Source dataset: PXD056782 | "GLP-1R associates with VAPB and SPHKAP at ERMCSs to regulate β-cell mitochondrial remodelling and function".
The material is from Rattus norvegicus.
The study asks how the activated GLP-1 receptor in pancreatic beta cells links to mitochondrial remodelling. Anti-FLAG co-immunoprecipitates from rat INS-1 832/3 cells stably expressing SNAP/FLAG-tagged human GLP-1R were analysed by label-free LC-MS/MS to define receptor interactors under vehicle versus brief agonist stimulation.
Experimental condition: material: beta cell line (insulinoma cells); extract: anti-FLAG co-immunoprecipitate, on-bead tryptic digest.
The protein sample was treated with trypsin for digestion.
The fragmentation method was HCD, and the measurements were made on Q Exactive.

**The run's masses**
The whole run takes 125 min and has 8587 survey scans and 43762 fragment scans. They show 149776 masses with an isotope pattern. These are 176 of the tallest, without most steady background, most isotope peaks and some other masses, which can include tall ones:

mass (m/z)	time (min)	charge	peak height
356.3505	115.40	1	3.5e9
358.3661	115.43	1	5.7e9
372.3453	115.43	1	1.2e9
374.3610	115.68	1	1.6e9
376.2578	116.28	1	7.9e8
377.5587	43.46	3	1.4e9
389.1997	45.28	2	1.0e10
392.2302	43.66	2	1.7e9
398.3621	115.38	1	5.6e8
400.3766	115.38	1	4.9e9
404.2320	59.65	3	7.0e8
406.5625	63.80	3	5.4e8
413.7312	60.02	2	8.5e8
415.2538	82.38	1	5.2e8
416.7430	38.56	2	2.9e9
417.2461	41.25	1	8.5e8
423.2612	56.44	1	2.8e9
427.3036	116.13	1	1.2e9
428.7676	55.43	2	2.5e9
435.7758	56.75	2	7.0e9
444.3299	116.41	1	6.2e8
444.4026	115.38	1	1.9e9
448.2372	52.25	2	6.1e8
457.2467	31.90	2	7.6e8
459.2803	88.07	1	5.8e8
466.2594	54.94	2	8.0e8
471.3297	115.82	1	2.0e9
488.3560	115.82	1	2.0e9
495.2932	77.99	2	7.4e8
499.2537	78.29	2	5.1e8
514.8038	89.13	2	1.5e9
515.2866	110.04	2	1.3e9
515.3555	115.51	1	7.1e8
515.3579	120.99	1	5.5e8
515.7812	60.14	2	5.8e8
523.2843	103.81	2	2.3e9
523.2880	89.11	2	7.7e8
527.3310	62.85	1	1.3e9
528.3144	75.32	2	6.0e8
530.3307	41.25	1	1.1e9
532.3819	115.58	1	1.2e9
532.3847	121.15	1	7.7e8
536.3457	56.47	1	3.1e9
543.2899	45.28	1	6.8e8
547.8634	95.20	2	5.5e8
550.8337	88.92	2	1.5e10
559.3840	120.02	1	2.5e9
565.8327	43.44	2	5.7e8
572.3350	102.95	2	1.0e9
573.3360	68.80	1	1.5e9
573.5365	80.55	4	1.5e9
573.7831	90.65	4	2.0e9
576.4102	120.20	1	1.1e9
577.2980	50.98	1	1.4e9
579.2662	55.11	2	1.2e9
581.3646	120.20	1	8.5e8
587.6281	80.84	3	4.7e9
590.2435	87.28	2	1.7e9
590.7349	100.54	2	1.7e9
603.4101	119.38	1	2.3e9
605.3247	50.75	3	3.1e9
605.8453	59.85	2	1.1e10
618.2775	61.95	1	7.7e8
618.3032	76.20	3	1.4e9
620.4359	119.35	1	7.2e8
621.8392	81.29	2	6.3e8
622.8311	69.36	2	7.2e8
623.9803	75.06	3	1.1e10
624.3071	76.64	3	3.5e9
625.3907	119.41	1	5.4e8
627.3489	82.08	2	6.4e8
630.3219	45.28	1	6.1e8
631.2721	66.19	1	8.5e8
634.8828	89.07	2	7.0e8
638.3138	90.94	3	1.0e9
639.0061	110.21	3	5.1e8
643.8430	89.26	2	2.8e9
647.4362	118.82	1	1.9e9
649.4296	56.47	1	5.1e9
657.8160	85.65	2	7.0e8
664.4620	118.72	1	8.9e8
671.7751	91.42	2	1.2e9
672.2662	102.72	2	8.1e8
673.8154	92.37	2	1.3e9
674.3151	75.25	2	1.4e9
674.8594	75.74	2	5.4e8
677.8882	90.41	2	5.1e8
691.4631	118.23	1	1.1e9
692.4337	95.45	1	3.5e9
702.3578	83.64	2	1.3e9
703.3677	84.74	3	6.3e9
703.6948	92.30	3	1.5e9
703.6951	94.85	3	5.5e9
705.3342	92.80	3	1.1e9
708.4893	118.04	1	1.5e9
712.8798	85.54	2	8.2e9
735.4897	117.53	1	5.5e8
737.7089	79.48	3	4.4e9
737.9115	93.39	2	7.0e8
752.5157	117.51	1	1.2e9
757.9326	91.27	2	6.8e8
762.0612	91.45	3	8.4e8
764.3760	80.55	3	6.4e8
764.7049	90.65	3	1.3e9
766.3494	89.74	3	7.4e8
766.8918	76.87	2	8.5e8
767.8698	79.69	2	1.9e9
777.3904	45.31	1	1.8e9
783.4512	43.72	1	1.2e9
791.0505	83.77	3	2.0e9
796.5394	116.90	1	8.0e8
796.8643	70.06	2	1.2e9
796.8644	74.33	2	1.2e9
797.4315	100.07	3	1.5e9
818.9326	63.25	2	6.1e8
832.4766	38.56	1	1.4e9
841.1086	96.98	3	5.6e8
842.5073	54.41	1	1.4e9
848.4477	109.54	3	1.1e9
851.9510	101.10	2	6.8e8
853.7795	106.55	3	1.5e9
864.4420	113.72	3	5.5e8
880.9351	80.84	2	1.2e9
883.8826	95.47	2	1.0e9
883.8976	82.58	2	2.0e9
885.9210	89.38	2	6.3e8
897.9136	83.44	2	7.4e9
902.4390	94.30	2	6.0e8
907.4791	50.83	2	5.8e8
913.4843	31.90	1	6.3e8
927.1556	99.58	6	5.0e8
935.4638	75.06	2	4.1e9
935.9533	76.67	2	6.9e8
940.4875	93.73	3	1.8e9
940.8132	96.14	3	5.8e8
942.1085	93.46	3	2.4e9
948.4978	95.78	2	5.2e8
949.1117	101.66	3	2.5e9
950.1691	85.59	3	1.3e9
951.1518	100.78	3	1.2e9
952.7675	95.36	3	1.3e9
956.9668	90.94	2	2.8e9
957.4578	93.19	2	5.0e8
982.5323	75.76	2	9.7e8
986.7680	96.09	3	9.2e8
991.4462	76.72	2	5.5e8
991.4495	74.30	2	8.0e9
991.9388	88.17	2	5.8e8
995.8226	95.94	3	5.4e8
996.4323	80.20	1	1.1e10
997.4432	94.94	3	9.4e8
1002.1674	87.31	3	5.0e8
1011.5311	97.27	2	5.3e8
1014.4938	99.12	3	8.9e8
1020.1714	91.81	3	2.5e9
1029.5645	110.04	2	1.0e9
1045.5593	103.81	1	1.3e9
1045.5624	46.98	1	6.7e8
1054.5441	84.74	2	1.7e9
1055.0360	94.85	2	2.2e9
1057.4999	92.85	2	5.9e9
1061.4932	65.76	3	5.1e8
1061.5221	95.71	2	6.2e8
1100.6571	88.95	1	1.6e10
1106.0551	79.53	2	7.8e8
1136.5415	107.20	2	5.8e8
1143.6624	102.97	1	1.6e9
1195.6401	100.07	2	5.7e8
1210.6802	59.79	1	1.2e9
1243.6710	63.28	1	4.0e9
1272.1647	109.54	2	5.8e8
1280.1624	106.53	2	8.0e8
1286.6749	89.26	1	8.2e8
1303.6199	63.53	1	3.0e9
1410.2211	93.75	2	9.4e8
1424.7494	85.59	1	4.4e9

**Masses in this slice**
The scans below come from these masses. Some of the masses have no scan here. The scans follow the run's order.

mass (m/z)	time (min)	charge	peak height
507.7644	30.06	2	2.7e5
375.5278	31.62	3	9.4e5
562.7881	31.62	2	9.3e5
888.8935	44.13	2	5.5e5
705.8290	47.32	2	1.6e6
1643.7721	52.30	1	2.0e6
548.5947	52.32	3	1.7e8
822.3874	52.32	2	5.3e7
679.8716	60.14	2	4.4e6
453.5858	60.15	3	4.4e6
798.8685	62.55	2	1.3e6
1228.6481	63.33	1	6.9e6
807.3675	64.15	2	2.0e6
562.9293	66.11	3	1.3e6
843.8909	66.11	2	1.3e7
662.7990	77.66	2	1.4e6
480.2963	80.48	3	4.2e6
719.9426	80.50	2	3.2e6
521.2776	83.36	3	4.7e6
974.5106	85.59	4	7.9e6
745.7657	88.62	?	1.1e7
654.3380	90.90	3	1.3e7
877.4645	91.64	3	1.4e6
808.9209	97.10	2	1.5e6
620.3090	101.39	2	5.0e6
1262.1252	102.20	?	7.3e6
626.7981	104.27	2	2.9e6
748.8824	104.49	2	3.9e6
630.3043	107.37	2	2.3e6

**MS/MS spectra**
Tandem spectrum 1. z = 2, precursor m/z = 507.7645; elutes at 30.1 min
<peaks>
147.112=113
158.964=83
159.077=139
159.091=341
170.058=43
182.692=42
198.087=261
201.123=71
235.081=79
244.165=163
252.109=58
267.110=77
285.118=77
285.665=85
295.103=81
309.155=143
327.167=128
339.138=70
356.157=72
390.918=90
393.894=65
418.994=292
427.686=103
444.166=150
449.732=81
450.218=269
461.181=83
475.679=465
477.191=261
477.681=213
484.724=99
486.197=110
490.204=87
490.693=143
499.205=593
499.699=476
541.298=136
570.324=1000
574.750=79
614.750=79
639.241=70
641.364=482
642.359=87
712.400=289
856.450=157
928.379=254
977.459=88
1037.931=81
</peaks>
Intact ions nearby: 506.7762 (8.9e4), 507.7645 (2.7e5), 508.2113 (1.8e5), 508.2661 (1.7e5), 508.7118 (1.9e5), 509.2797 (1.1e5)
Annotated peaks:
  147.112 y(1)
  244.165 y(2)
  570.324 y(5)
  285.665 y(5)^2
  641.364 y(6)
  712.400 y(7)
  856.450 y(9)
  159.077 b(2)
  198.087 b(3)-H2O
  285.118 b(4)-H2O
  356.157 b(5)-H2O
  309.155 int. PTQ-H2O
  327.167 int. PTQ
Peptide call: ASGSAAPTQPK
Confidence in the match: firm, 99%

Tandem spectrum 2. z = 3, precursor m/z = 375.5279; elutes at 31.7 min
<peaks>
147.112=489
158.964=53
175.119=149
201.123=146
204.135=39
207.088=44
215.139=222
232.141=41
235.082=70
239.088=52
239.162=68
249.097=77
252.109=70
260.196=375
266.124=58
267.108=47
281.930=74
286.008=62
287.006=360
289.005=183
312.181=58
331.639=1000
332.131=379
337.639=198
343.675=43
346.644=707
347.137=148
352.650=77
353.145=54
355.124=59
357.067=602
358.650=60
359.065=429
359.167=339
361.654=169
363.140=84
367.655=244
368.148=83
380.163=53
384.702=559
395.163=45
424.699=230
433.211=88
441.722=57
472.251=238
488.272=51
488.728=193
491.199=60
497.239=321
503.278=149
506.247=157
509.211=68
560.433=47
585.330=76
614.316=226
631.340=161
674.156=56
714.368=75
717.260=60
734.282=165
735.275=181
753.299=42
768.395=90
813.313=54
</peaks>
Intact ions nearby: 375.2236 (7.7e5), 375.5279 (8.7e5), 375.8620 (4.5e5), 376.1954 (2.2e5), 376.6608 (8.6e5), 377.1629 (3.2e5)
Annotated peaks:
  147.112 y(1)
  260.196 y(2)
  503.278 y(4)
  631.340 y(5)
  768.395 y(6)
  384.702 y(6)^2
  441.722 y(7)^2
  506.247 y(8)^2
  614.316 y(5)-NH3
  433.211 y(7)-NH3^2
  497.239 y(8)-H2O^2
  367.655 b(6)-NH3^2
  215.139 a(2)
  395.163 int. HQE
  509.211 int. ENHQ
Peptide call: LENHQENLK
Confidence in the match: firm, 99%

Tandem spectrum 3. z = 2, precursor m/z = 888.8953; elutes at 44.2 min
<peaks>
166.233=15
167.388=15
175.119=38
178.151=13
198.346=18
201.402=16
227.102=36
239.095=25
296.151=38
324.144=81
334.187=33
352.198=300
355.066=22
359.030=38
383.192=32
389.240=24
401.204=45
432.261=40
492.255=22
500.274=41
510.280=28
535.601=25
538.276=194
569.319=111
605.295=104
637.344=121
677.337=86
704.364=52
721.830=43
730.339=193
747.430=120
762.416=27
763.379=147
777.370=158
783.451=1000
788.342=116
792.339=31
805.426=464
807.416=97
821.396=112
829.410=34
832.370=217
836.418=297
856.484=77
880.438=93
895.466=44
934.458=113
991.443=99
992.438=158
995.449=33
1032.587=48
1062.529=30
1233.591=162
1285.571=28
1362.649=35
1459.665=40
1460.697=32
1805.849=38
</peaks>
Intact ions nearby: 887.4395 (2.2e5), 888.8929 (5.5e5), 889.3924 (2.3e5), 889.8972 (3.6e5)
Annotated peaks:
  175.119 y(1)
  605.295 y(6)
  704.364 y(7)
  805.426 y(8)
  934.458 y(9)
  1062.529 y(10)
  1233.591 y(12)
  1362.649 y(13)
  1459.665 y(14)
  730.339 y(14)^2
  721.830 y(14)-NH3^2
Peptide call: MADPEGNQETVNSSAAR
Confidence in the match: firm, 99%

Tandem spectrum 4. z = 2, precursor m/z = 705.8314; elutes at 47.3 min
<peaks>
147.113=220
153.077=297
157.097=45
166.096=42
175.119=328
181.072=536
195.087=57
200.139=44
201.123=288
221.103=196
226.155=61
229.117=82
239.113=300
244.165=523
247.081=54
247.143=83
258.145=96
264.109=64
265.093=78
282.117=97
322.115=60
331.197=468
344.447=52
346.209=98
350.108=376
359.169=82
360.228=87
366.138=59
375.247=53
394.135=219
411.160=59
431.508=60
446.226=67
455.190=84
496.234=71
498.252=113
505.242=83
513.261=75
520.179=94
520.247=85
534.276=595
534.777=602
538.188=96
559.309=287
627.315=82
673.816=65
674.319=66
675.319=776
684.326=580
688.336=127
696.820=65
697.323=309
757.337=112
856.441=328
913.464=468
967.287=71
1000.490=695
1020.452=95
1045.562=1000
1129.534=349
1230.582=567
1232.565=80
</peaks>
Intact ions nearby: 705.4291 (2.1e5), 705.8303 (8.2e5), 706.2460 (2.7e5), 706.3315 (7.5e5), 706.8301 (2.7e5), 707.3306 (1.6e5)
Annotated peaks:
  147.113 y(1)
  244.165 y(2)
  331.197 y(3)
  446.226 y(4)
  559.309 y(5)
  856.441 y(8)
  913.464 y(9)
  1000.490 y(10)
  1129.534 y(11)
  1230.582 y(12)
  181.072 b(1)
  282.117 b(2)
  411.160 b(3)
  226.155 y(2)-H2O
  264.109 b(2)-H2O
  153.077 a(1)
  696.820 prec-H2O^2
  697.323 prec-NH3^2
  201.123 int. LD-CO
  229.117 int. LD
Peptide call: [Carbamyl]-HTESGPAELDSPK
Confidence in the match: good, 90%

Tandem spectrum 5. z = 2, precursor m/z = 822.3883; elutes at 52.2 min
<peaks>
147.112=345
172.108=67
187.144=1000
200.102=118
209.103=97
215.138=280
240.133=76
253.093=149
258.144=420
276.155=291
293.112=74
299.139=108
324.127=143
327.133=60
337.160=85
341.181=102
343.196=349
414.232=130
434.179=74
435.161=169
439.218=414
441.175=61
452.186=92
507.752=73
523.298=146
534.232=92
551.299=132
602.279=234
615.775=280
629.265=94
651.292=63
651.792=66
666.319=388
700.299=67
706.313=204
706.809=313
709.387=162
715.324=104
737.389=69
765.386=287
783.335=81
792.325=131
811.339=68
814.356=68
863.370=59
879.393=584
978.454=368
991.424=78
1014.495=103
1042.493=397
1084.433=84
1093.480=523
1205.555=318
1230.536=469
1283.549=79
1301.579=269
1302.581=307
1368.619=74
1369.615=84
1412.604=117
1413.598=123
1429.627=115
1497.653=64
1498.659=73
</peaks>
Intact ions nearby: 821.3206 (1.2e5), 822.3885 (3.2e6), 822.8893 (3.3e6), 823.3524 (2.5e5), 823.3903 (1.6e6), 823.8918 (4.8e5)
Annotated peaks:
  147.112 y(1)
  276.155 y(2)
  439.218 y(3)
  602.279 y(4)
  879.393 y(7)
  978.454 y(8)
  1093.480 y(9)
  1230.536 y(10)
  615.775 y(10)^2
  1301.579 y(11)
  651.292 y(11)^2
  1429.627 y(12)
  715.324 y(12)^2
  215.138 b(2)
  343.196 b(3)
  414.232 b(4)
  551.299 b(5)
  666.319 b(6)
  765.386 b(7)
  1042.493 b(10)
  1205.555 b(11)
  1368.619 b(12)
  1497.653 b(13)
  258.144 y(2)-H2O
  1412.604 y(12)-NH3
  706.313 y(12)-H2O^2
  706.809 y(12)-NH3^2
  187.144 a(2)
  523.298 a(5)
  737.389 a(7)
  1014.495 a(10)
  172.108 int. QA-CO
  200.102 int. QA
  209.103 int. AH
  253.093 int. HD
  293.112 int. YE
  299.139 int. YY-CO
  324.127 int. AHD
  327.133 int. YY
  337.160 int. QAH
  441.175 int. GGYY
  452.186 int. QAHD
  651.792 y(11)^2 13C
  1302.581 y(11) 13C
  1369.615 b(12) 13C
  1413.598 y(12)-NH3 13C
  1498.659 b(13) 13C
Peptide call: TIQAHDVGGYYYEK
Confidence in the match: firm, 99%

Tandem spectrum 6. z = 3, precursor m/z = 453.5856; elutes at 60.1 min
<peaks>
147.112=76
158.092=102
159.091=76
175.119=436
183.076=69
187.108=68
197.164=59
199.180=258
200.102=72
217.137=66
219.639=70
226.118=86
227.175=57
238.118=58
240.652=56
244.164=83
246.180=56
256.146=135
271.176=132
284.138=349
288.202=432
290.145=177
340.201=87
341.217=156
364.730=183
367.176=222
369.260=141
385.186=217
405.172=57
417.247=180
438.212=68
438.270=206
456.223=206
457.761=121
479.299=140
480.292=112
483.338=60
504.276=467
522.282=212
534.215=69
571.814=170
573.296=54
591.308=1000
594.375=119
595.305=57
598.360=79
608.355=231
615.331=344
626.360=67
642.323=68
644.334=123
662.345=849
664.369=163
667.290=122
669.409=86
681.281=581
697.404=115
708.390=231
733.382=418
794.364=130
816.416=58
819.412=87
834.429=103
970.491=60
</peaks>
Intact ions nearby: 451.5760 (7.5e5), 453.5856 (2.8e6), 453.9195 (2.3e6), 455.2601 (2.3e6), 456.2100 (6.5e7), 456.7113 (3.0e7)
Annotated peaks:
  175.119 y(1)
  288.202 y(2)
  417.247 y(3)
  504.276 y(4)
  591.308 y(5)
  662.345 y(6)
  733.382 y(7)
  834.429 y(8)
  626.360 b(5)
  697.404 b(6)
  158.092 y(1)-NH3
  271.176 y(2)-NH3
  573.296 y(5)-H2O
  644.334 y(6)-H2O
  816.416 y(8)-H2O
  608.355 b(5)-H2O
  340.201 b(6)-H2O^2
  669.409 a(6)
  256.146 int. PW-CO
  284.138 int. PW
  367.176 int. PWT-H2O
  385.186 int. PWT
  456.223 int. PWTA
  159.091 immonium W
Peptide call: KIPWTAASSELR
Confidence in the match: firm, 99%

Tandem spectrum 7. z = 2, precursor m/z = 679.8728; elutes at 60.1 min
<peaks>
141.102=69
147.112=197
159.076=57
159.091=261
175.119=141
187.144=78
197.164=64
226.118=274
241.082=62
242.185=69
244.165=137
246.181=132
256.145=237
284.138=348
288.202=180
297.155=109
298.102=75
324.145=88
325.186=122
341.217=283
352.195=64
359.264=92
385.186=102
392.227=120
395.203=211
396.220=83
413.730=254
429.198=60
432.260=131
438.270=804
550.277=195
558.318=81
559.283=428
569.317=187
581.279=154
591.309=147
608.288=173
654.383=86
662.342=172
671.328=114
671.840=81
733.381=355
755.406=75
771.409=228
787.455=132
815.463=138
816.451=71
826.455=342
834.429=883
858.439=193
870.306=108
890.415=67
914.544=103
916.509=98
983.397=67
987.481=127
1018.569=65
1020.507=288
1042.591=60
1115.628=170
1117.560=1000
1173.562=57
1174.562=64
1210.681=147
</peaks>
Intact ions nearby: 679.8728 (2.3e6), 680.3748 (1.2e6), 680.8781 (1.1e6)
The same neutral mass as scan 6, at another charge and at about the same time. Shared peaks include that scan's y(1), y(2), y(5), y(6), y(7) and y(8).
Annotated peaks:
  175.119 y(1)
  288.202 y(2)
  591.309 y(5)
  662.342 y(6)
  733.381 y(7)
  834.429 y(8)
  1020.507 y(9)
  1117.560 y(10)
  559.283 y(10)^2
  242.185 b(2)
  550.277 y(10)-H2O^2
  385.186 int. PWT
  159.091 immonium W
Peptide call: KIPWTAASSELR
Confidence in the match: firm, 99%

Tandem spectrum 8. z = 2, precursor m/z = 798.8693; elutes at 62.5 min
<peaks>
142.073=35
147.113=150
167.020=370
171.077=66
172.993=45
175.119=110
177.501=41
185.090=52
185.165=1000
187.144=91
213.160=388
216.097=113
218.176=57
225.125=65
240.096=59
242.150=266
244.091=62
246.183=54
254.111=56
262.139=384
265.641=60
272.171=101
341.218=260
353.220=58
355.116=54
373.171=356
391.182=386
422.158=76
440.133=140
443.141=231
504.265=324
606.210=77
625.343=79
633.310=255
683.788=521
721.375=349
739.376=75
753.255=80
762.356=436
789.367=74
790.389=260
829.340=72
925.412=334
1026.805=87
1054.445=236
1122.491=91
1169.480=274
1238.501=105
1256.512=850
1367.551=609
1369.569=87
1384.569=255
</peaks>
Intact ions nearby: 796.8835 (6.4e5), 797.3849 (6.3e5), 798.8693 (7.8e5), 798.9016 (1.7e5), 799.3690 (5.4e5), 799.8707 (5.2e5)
Annotated peaks:
  147.113 y(1)
  262.139 y(2)
  391.182 y(3)
  504.265 y(4)
  633.310 y(5)
  762.356 y(6)
  925.412 y(7)
  1054.445 y(8)
  1169.480 y(9)
  1256.512 y(10)
  1384.569 y(11)
  213.160 b(2)
  341.218 b(3)
  373.171 y(3)-H2O
  1238.501 y(10)-H2O
  1367.551 y(11)-NH3
  683.788 y(11)-H2O^2
  185.165 a(2)
  216.097 int. QS
  242.150 int. LQ
  422.158 int. EYE
Peptide call: VLQSDEYEEIEDK
Confidence in the match: firm, 99%

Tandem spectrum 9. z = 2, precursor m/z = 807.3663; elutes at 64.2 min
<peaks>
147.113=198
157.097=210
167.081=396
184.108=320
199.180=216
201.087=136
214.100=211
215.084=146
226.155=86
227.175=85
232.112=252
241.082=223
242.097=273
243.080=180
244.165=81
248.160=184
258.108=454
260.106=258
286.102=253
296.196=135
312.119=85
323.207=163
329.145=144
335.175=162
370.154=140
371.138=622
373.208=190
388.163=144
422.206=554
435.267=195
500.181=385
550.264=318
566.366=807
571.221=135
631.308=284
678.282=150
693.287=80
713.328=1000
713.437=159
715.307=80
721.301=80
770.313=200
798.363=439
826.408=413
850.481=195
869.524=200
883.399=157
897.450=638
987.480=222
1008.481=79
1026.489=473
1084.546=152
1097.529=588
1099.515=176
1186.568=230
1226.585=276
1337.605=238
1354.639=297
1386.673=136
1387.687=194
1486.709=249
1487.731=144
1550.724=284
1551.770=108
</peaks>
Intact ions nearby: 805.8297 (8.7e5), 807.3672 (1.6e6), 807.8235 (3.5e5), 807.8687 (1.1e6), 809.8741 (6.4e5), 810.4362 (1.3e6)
Annotated peaks:
  147.113 y(1)
  335.175 y(3)
  422.206 y(4)
  550.264 y(5)
  713.328 y(6)
  826.408 y(7)
  897.450 y(8)
  1026.489 y(9)
  1097.529 y(10)
  1354.639 y(12)
  260.106 b(2)
  388.163 b(3)
  1008.481 y(9)-H2O
  1337.605 y(12)-NH3
  242.097 b(2)-H2O
  243.080 b(2)-NH3
  370.154 b(3)-H2O
  371.138 b(3)-NH3
  500.181 b(4)-NH3
  571.221 b(5)-NH3
  770.313 b(7)-H2O
  883.399 b(8)-H2O
  232.112 a(2)
  798.363 prec-H2O^2
  201.087 int. EA
  258.108 int. QE
  329.145 int. QEA
Peptide call: QMQEAEAIYQSGMK
Confidence in the match: firm, 99%

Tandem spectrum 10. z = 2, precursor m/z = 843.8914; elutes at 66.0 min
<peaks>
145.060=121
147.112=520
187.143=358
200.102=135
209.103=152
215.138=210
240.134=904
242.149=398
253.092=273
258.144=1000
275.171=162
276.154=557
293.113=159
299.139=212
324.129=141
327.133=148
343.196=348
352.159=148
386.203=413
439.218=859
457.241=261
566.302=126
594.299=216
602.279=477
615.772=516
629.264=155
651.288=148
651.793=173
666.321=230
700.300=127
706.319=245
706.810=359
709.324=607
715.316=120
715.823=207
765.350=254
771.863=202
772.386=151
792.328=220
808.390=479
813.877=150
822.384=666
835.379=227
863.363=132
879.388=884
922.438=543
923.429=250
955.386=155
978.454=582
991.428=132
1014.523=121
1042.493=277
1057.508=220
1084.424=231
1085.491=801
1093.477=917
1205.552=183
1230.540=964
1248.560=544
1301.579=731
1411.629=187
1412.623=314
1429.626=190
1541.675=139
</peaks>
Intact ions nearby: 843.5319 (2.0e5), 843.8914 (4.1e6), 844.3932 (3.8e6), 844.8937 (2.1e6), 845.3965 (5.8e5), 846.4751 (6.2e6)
Compared with scan 5, the neutral mass is about 43.01 Da heavier. Recurring here: scan 5's y(8), y(9), y(10), y(10)^2, y(11), y(11)^2, y(12) and y(12)^2. Moved by the same mass: scan 5's b(2) to 258.144, b(3) to 386.203, b(4) to 457.241, b(5) to 594.299, b(6) to 709.324.
Annotated peaks:
  147.112 y(1)
  276.154 y(2)
  439.218 y(3)
  602.279 y(4)
  765.350 y(5)
  879.388 y(7)
  978.454 y(8)
  1093.477 y(9)
  1230.540 y(10)
  615.772 y(10)^2
  1301.579 y(11)
  651.288 y(11)^2
  1429.626 y(12)
  715.316 y(12)^2
  771.863 y(13)^2
  145.060 b(1)
  258.144 b(2)
  386.203 b(3)
  457.241 b(4)
  594.299 b(5)
  709.324 b(6)
  808.390 b(7)
  922.438 b(9)
  1085.491 b(10)
  1248.560 b(11)
  1411.629 b(12)
  706.319 b(12)^2
  1412.623 y(12)-NH3
  706.810 y(12)-NH3^2
  240.134 b(2)-H2O
  566.302 a(5)
  1057.508 a(10)
  835.379 prec-NH3^2
  200.102 int. QA
  209.103 int. AH
  242.149 int. IQ
  253.092 int. HD
  293.113 int. YE
  299.139 int. YY-CO
  324.129 int. AHD
  327.133 int. YY
  352.159 int. HDV
  651.793 y(11)^2 13C
  715.823 y(12)^2 13C
Peptide call: [Carbamyl]-TIQAHDVGGYYYEK
Confidence in the match: good, 90%

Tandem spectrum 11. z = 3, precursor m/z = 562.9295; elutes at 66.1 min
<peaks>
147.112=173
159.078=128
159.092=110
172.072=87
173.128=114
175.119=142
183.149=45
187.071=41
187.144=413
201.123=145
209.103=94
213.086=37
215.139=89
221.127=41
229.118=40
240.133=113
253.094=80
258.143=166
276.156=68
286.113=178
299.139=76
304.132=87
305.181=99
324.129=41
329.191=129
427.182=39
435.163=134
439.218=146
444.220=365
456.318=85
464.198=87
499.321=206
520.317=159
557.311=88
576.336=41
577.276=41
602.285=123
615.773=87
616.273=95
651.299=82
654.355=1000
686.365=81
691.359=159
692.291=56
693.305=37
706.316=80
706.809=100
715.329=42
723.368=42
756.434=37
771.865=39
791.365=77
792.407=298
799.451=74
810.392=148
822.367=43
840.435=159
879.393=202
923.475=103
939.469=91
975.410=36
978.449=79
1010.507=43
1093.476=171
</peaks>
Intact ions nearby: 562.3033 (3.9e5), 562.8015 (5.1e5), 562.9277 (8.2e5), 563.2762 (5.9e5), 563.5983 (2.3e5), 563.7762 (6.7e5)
Same neutral mass as scan 10, at another charge and at about the same time. Recurring here: scan 10's y(4), y(7), y(8), y(9), y(10)^2, y(11)^2, y(12)^2 and y(13)^2.
Annotated peaks:
  147.112 y(1)
  276.156 y(2)
  439.218 y(3)
  602.285 y(4)
  822.367 y(6)
  879.393 y(7)
  978.449 y(8)
  1093.476 y(9)
  615.773 y(10)^2
  651.299 y(11)^2
  715.329 y(12)^2
  771.865 y(13)^2
  258.143 b(2)
  706.316 b(12)^2
  706.809 y(12)-NH3^2
  240.133 b(2)-H2O
  577.276 b(5)-NH3
  692.291 b(6)-NH3
  791.365 b(7)-NH3
  616.273 b(11)-NH3^2
  324.129 int. AHD
Peptide call: [Carbamyl]-TIQAHDVGGYYYEK
Confidence in the match: good, 85%
Lower-ranked matches: something unlisted - speculative, 15%

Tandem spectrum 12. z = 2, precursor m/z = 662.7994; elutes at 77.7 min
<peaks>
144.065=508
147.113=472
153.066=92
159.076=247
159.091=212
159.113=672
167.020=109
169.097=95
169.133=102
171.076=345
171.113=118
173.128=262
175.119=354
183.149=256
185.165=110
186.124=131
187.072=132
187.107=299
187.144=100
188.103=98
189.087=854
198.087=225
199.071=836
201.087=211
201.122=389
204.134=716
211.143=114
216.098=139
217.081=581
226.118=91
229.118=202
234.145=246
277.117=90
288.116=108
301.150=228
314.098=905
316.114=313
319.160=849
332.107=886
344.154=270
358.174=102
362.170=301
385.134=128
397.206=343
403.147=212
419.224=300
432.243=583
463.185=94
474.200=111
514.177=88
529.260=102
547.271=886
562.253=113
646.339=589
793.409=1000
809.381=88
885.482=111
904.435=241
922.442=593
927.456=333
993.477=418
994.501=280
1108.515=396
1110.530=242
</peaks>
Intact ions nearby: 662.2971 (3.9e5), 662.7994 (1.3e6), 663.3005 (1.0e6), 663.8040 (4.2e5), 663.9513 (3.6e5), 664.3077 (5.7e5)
Annotated peaks:
  147.113 y(1)
  204.134 y(2)
  319.160 y(3)
  432.243 y(4)
  547.271 y(5)
  646.339 y(6)
  793.409 y(7)
  397.206 y(7)^2
  922.442 y(8)
  993.477 y(9)
  1108.515 y(10)
  217.081 b(2)
  332.107 b(3)
  403.147 b(4)
  186.124 y(2)-H2O
  187.107 y(2)-NH3
  301.150 y(3)-H2O
  529.260 y(5)-H2O
  904.435 y(8)-H2O
  199.071 b(2)-H2O
  314.098 b(3)-H2O
  385.134 b(4)-H2O
  514.177 b(5)-H2O
  189.087 a(2)
  159.076 int. DA-CO
  187.072 int. DA
  201.087 int. AE
  201.122 int. DI-CO
  229.118 int. DI
  277.117 int. EF
  288.116 int. TDA
  316.114 int. DAE
  362.170 int. FVD
Peptide call: DTDAEFVDIDGK
Confidence in the match: firm, 99%

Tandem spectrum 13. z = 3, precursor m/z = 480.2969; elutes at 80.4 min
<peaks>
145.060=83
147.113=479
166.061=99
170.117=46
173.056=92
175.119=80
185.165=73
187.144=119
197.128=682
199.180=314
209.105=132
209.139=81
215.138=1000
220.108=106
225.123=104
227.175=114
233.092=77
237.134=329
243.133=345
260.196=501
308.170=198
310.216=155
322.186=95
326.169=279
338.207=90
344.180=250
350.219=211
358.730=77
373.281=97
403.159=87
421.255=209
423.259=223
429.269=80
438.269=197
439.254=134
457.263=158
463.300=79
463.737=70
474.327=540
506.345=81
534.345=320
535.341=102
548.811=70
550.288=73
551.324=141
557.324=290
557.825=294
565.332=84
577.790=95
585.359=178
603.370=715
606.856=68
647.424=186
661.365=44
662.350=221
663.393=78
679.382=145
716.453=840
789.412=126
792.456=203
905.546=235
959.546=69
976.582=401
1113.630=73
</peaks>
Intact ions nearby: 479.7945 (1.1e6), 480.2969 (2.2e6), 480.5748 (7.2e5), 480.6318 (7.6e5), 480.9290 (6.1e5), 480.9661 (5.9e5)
Annotated peaks:
  147.113 y(1)
  260.196 y(2)
  423.259 y(3)
  551.324 y(4)
  679.382 y(5)
  792.456 y(6)
  905.546 y(7)
  976.582 y(8)
  1113.630 y(9)
  557.324 y(9)^2
  606.856 y(10)^2
  663.393 y(11)^2
  227.175 b(2)
  463.300 b(4)
  534.345 b(5)
  647.424 b(6)
  662.350 y(5)-NH3
  959.546 y(8)-NH3
  548.811 y(9)-NH3^2
  199.180 a(2)
  506.345 a(5)
  308.170 int. VHA
  322.186 int. HAL
  350.219 int. IVH
  421.255 int. IVHA
  557.825 y(9)^2 13C
Peptide call: IIVHALLQQYLK
Confidence in the match: firm, 99%

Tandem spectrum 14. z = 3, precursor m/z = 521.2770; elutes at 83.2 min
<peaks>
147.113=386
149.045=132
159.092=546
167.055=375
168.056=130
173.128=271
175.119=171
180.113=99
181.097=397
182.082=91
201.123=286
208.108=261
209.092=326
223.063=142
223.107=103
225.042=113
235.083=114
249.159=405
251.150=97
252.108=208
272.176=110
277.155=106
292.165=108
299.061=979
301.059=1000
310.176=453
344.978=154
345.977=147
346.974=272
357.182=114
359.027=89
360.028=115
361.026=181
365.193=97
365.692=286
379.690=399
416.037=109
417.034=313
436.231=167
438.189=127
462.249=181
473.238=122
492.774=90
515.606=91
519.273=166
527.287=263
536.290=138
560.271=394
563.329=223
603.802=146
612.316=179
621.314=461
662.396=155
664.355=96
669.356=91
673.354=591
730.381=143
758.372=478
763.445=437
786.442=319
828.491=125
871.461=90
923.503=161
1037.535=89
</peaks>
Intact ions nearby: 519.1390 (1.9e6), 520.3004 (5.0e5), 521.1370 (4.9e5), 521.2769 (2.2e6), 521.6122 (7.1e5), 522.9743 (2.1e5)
Annotated peaks:
  147.113 y(1)
  310.176 y(2)
  473.238 y(3)
  560.271 y(4)
  673.354 y(5)
  786.442 y(6)
  923.503 y(7)
  462.249 y(7)^2
  1037.535 y(8)
  519.273 y(8)^2
  612.316 y(9)^2
  292.165 y(2)-H2O
  603.802 y(9)-NH3^2
  208.108 b(2)-H2O
  209.092 b(2)-NH3
  621.314 b(5)-H2O
  758.372 b(6)-H2O
  379.690 b(6)-H2O^2
  871.461 b(7)-H2O
  436.231 b(7)-H2O^2
  492.774 b(8)-H2O^2
  536.290 b(9)-H2O^2
  515.606 prec-NH3^3
  173.128 int. LS-CO
  201.123 int. LS
  251.150 int. HL
  252.108 int. NH
  365.193 int. NHL
  438.189 int. WNH
  159.092 immonium W
Peptide call: QPLWNHLLSYYK
Confidence in the match: firm, 99%

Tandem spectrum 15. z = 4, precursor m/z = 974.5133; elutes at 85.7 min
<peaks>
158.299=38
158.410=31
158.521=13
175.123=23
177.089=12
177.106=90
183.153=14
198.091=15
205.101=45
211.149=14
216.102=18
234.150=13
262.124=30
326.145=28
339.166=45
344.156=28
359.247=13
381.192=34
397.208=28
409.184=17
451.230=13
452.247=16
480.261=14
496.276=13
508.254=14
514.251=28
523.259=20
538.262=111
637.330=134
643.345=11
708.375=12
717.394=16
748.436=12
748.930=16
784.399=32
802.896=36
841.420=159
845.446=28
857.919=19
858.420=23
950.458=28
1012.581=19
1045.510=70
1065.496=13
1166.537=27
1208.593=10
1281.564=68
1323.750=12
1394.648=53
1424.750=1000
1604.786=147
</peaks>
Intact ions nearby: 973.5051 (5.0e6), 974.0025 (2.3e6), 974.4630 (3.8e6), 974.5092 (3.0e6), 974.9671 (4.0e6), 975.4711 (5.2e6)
Annotated peaks: none made
Peptide call: unassigned

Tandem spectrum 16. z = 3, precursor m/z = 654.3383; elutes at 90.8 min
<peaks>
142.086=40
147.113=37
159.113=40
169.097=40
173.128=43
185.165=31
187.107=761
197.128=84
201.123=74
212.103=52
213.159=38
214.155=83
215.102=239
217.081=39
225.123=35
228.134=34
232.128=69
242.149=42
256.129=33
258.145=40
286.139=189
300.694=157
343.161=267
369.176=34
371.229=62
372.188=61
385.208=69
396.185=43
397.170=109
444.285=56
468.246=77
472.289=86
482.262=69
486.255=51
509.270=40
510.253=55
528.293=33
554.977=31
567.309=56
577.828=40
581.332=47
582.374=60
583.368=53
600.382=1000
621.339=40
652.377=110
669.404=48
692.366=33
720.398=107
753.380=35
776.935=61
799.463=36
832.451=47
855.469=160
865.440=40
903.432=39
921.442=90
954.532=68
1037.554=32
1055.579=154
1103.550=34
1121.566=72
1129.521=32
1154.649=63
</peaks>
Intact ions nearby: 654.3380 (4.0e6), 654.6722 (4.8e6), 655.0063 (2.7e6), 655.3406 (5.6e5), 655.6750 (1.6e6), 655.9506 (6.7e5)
Annotated peaks:
  147.113 y(1)
  444.285 y(4)
  600.382 y(5)
  300.694 y(5)^2
  921.442 y(8)
  1121.566 y(10)
  753.380 y(14)^2
  215.102 b(2)
  343.161 b(3)
  582.374 y(5)-H2O
  903.432 y(8)-H2O
  1103.550 y(10)-H2O
  865.440 y(16)-NH3^2
  187.107 a(2)
  173.128 int. VT-CO
  185.165 int. IV-CO
  201.123 int. VT
  213.159 int. IV
  214.155 int. QI-CO
  228.134 int. VQ
  242.149 int. QI
  258.145 int. TVG
  286.139 int. IGD
  385.208 int. GDIV
Peptide call: DVQIGDIVTVGEC[Dioxidation]RPLSK
Confidence in the match: speculative, 35%
Lower-ranked matches: something unlisted - fair, 65%

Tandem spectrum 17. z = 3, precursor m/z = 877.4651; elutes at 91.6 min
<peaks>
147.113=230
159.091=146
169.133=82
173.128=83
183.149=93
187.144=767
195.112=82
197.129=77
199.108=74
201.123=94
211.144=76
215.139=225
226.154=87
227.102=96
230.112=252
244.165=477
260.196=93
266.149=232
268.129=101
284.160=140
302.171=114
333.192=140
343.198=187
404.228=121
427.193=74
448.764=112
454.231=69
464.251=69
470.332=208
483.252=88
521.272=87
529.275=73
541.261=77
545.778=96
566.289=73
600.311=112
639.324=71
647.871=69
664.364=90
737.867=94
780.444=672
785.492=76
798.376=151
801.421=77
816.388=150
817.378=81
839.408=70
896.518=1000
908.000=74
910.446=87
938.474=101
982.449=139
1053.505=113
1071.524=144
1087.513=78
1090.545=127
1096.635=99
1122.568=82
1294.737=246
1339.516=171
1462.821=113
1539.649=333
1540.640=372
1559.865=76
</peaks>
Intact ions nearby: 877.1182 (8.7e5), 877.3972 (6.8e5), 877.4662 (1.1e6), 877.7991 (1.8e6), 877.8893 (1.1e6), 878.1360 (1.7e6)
Annotated peaks:
  147.113 y(1)
  260.196 y(2)
  187.144 y(3)^2
  470.332 y(4)
  896.518 y(8)
  448.764 y(8)^2
  1096.635 y(10)
  1294.737 y(12)
  647.871 y(12)^2
  1462.821 y(14)
  1559.865 y(15)
  780.444 y(15)^2
  908.000 y(18)^2
  230.112 b(2)
  343.198 b(3)
  529.275 b(4)
  600.311 b(5)
  816.388 b(7)
  798.376 b(7)-H2O
  1053.505 b(10)-H2O
  173.128 int. SL-CO
  183.149 int. LP-CO
  195.112 int. PP
  199.108 int. TP
  201.123 int. SL
  211.144 int. LP
  227.102 int. EP
  266.149 int. PPA
  284.160 int. TSL-H2O
  302.171 int. TSL
  427.193 int. PSQN
  454.231 int. PAPTS
  464.251 int. PPAPT
  521.272 int. PGTPPA
  159.091 immonium W
Peptide call: TQLWASEPGTPPAPTSLPSQNPILK
Confidence in the match: firm, 99%

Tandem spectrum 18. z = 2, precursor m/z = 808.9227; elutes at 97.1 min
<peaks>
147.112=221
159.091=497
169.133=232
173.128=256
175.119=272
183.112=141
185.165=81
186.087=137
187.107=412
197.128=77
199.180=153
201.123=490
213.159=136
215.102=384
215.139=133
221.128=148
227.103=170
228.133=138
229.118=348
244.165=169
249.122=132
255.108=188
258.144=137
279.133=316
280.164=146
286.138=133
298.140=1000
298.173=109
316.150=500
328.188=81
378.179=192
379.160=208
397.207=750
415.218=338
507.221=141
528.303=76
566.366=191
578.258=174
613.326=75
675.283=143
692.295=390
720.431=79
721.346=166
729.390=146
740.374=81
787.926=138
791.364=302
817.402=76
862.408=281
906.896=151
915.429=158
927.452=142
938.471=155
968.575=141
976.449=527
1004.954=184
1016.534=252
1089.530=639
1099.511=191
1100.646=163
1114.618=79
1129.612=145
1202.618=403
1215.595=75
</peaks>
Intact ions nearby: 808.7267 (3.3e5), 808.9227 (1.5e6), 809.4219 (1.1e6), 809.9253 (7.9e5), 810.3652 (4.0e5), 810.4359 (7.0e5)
Annotated peaks:
  147.112 y(1)
  378.179 y(3)
  507.221 y(4)
  578.258 y(5)
  692.295 y(6)
  791.364 y(7)
  862.408 y(8)
  976.449 y(9)
  1089.530 y(10)
  1202.618 y(11)
  215.102 b(2)
  316.150 b(3)
  415.218 b(4)
  528.303 b(5)
  258.144 y(2)-NH3
  298.140 b(3)-H2O
  397.207 b(4)-H2O
  187.107 a(2)
  173.128 int. VT-CO
  183.112 int. VT-H2O
  185.165 int. VI-CO
  186.087 int. NA
  201.123 int. VT
  213.159 int. VI
  228.133 int. LN
Peptide call: DVTVILNAVNAECQK
Confidence in the match: firm, 99%

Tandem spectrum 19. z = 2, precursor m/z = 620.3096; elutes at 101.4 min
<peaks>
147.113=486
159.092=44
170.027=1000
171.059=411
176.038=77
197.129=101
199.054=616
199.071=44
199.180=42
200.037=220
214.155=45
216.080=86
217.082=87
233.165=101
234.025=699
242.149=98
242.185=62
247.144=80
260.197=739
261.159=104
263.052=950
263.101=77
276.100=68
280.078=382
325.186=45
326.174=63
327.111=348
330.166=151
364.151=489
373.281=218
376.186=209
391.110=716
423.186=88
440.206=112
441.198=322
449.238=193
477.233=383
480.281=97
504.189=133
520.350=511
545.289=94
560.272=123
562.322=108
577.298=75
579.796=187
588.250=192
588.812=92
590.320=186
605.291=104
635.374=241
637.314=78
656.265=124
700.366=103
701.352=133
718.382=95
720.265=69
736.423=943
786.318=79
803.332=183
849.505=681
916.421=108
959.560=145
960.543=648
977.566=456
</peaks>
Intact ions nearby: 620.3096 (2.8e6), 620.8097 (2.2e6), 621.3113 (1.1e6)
Annotated peaks:
  147.113 y(1)
  260.197 y(2)
  373.281 y(3)
  520.350 y(4)
  635.374 y(5)
  736.423 y(6)
  849.505 y(7)
  977.566 y(8)
  263.052 b(2)
  391.110 b(3)
  504.189 b(4)
  720.265 b(6)
  242.185 y(2)-H2O
  959.560 y(8)-H2O
  960.543 y(8)-NH3
  480.281 y(8)-H2O^2
  199.071 int. TD-H2O
  214.155 int. QL-CO
  217.082 int. TD
  233.165 int. FI-CO
  242.149 int. QL
  261.159 int. FI
  263.101 int. DF
  330.166 int. LTD
  364.151 int. TDF
  376.186 int. DFI
  477.233 int. LTDF
Peptide call: [Formyl]-CMQLTDFILK
Confidence in the match: good, 90%

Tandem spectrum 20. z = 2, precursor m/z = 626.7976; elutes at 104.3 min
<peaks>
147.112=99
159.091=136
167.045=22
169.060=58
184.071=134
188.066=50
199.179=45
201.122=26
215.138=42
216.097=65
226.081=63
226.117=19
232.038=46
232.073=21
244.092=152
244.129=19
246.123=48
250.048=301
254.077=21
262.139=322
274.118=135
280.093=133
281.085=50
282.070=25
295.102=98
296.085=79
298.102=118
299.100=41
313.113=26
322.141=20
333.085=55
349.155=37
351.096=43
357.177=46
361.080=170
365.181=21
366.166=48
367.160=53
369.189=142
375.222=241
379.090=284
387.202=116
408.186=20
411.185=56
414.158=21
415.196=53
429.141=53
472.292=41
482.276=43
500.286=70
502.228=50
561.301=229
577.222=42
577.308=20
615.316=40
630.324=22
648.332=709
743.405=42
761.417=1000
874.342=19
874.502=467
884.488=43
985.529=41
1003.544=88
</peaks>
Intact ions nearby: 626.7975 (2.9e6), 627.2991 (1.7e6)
Annotated peaks:
  147.112 y(1)
  262.139 y(2)
  375.222 y(3)
  561.301 y(4)
  648.332 y(5)
  761.417 y(6)
  874.502 y(7)
  1003.544 y(8)
  250.048 b(2)
  379.090 b(3)
  244.129 y(2)-H2O
  630.324 y(5)-H2O
  743.405 y(6)-H2O
  985.529 y(8)-H2O
  232.038 b(2)-H2O
  361.080 b(3)-H2O
  351.096 a(3)
  201.122 int. IS
  216.097 int. NE-CO
  226.081 int. NE-H2O
  244.092 int. NE
  246.123 int. SW-CO
  274.118 int. SW
  357.177 int. NEI
  369.189 int. ISW-H2O
  387.202 int. ISW
  415.196 int. WLD
  500.286 int. IISW
  502.228 int. SWLD
  159.091 immonium W
Peptide call: C[Dioxidation]NEIISWLDK
Confidence in the match: good, 90%

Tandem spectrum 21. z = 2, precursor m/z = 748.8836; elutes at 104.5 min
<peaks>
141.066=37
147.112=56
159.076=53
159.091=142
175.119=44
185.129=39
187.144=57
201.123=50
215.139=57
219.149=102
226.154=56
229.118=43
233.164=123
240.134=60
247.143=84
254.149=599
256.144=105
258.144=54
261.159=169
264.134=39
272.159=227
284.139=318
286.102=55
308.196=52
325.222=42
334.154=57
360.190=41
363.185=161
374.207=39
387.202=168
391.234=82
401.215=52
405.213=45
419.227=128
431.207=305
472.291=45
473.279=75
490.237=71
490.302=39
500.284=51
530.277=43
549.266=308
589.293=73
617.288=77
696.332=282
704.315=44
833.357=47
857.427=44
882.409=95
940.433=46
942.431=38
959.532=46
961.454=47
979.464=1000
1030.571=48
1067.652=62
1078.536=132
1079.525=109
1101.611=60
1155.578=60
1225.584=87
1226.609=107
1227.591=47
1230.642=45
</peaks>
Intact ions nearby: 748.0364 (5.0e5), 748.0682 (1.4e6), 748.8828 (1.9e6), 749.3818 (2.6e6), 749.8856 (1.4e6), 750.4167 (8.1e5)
Annotated peaks:
  147.112 y(1)
  363.185 y(3)
  549.266 y(4)
  696.332 y(5)
  882.409 y(6)
  979.464 y(7)
  490.237 y(7)^2
  1078.536 y(8)
  159.076 b(2)
  272.159 b(3)
  419.227 b(4)
  258.144 y(2)-H2O
  961.454 y(7)-H2O
  141.066 b(2)-H2O
  254.149 b(3)-H2O
  401.215 b(4)-H2O
  500.284 b(5)-H2O
  391.234 a(4)
  187.144 int. TI-CO
  215.139 int. TI
  219.149 int. FV-CO
  233.164 int. IF-CO
  247.143 int. FV
  256.144 int. PW-CO
  261.159 int. IF
  284.139 int. PW
  334.154 int. WF
  431.207 int. PWF
  530.277 int. FVPW
  617.288 int. PWFW
  704.315 int. PWFWS
  833.357 int. PWFWSE
  159.091 immonium W
Peptide call: GTIFVPWFWSEK
Confidence in the match: firm, 99%

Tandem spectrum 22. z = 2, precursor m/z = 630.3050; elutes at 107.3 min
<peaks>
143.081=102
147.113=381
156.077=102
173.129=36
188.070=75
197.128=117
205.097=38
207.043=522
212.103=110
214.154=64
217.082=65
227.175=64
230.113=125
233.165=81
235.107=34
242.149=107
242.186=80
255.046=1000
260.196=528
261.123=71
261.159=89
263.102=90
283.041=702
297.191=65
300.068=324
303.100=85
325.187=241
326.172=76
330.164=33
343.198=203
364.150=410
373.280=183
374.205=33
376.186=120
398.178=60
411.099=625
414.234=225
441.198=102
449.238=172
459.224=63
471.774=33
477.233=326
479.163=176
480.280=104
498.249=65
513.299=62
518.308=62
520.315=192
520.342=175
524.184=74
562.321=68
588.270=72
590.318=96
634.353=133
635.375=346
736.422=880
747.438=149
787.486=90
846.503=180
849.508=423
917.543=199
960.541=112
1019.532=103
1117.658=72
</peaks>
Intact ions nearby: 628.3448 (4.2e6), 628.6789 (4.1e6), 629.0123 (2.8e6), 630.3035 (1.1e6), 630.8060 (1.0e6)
Relative to scan 19, the neutral mass is about 19.99 Da heavier. Recurring here: scan 19's y(1), y(2), y(3), y(5), y(6) and y(7). Moved by the same mass: that scan's b(2) to 283.041, b(3) to 411.099, b(4) to 524.184.
Annotated peaks:
  147.113 y(1)
  260.196 y(2)
  373.280 y(3)
  635.375 y(5)
  736.422 y(6)
  849.508 y(7)
  283.041 b(2)
  411.099 b(3)
  524.184 b(4)
  242.186 y(2)-H2O
  960.541 y(8)-NH3
  480.280 y(8)-H2O^2
  255.046 a(2)
  214.154 int. QL-CO
  217.082 int. TD
  227.175 int. IL
  233.165 int. FI-CO
  235.107 int. DF-CO
  242.149 int. QL
  261.159 int. FI
  263.102 int. DF
  325.187 int. QLT-H2O
  330.164 int. LTD
  343.198 int. QLT
  364.150 int. TDF
  376.186 int. DFI
  477.233 int. LTDF
Peptide call: C[Dioxidation]M[Oxidation]QLTDFILK
Confidence in the match: good, 90%

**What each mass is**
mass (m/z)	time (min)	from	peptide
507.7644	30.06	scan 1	ASGSAAPTQPK
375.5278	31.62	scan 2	LENHQENLK
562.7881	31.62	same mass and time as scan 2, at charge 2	LENHQENLK
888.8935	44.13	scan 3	MADPEGNQETVNSSAAR
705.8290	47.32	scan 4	[Carbamyl]-HTESGPAELDSPK
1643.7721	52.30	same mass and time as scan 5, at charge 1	TIQAHDVGGYYYEK
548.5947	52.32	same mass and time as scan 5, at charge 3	TIQAHDVGGYYYEK
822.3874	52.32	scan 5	TIQAHDVGGYYYEK
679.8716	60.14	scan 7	KIPWTAASSELR
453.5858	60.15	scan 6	KIPWTAASSELR
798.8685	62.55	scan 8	VLQSDEYEEIEDK
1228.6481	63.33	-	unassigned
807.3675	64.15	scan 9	QMQEAEAIYQSGMK
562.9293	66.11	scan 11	[Carbamyl]-TIQAHDVGGYYYEK
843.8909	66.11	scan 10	[Carbamyl]-TIQAHDVGGYYYEK
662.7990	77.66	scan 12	DTDAEFVDIDGK
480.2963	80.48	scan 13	IIVHALLQQYLK
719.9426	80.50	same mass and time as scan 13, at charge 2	IIVHALLQQYLK
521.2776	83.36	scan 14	QPLWNHLLSYYK
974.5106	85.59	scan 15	unassigned
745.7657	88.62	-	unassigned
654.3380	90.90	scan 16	DVQIGDIVTVGEC[Dioxidation]RPLSK (only a guess)
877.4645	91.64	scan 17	TQLWASEPGTPPAPTSLPSQNPILK
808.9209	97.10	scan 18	DVTVILNAVNAECQK
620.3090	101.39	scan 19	[Formyl]-CMQLTDFILK
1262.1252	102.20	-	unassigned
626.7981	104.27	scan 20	C[Dioxidation]NEIISWLDK
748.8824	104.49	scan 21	GTIFVPWFWSEK
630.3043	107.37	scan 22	C[Dioxidation]M[Oxidation]QLTDFILK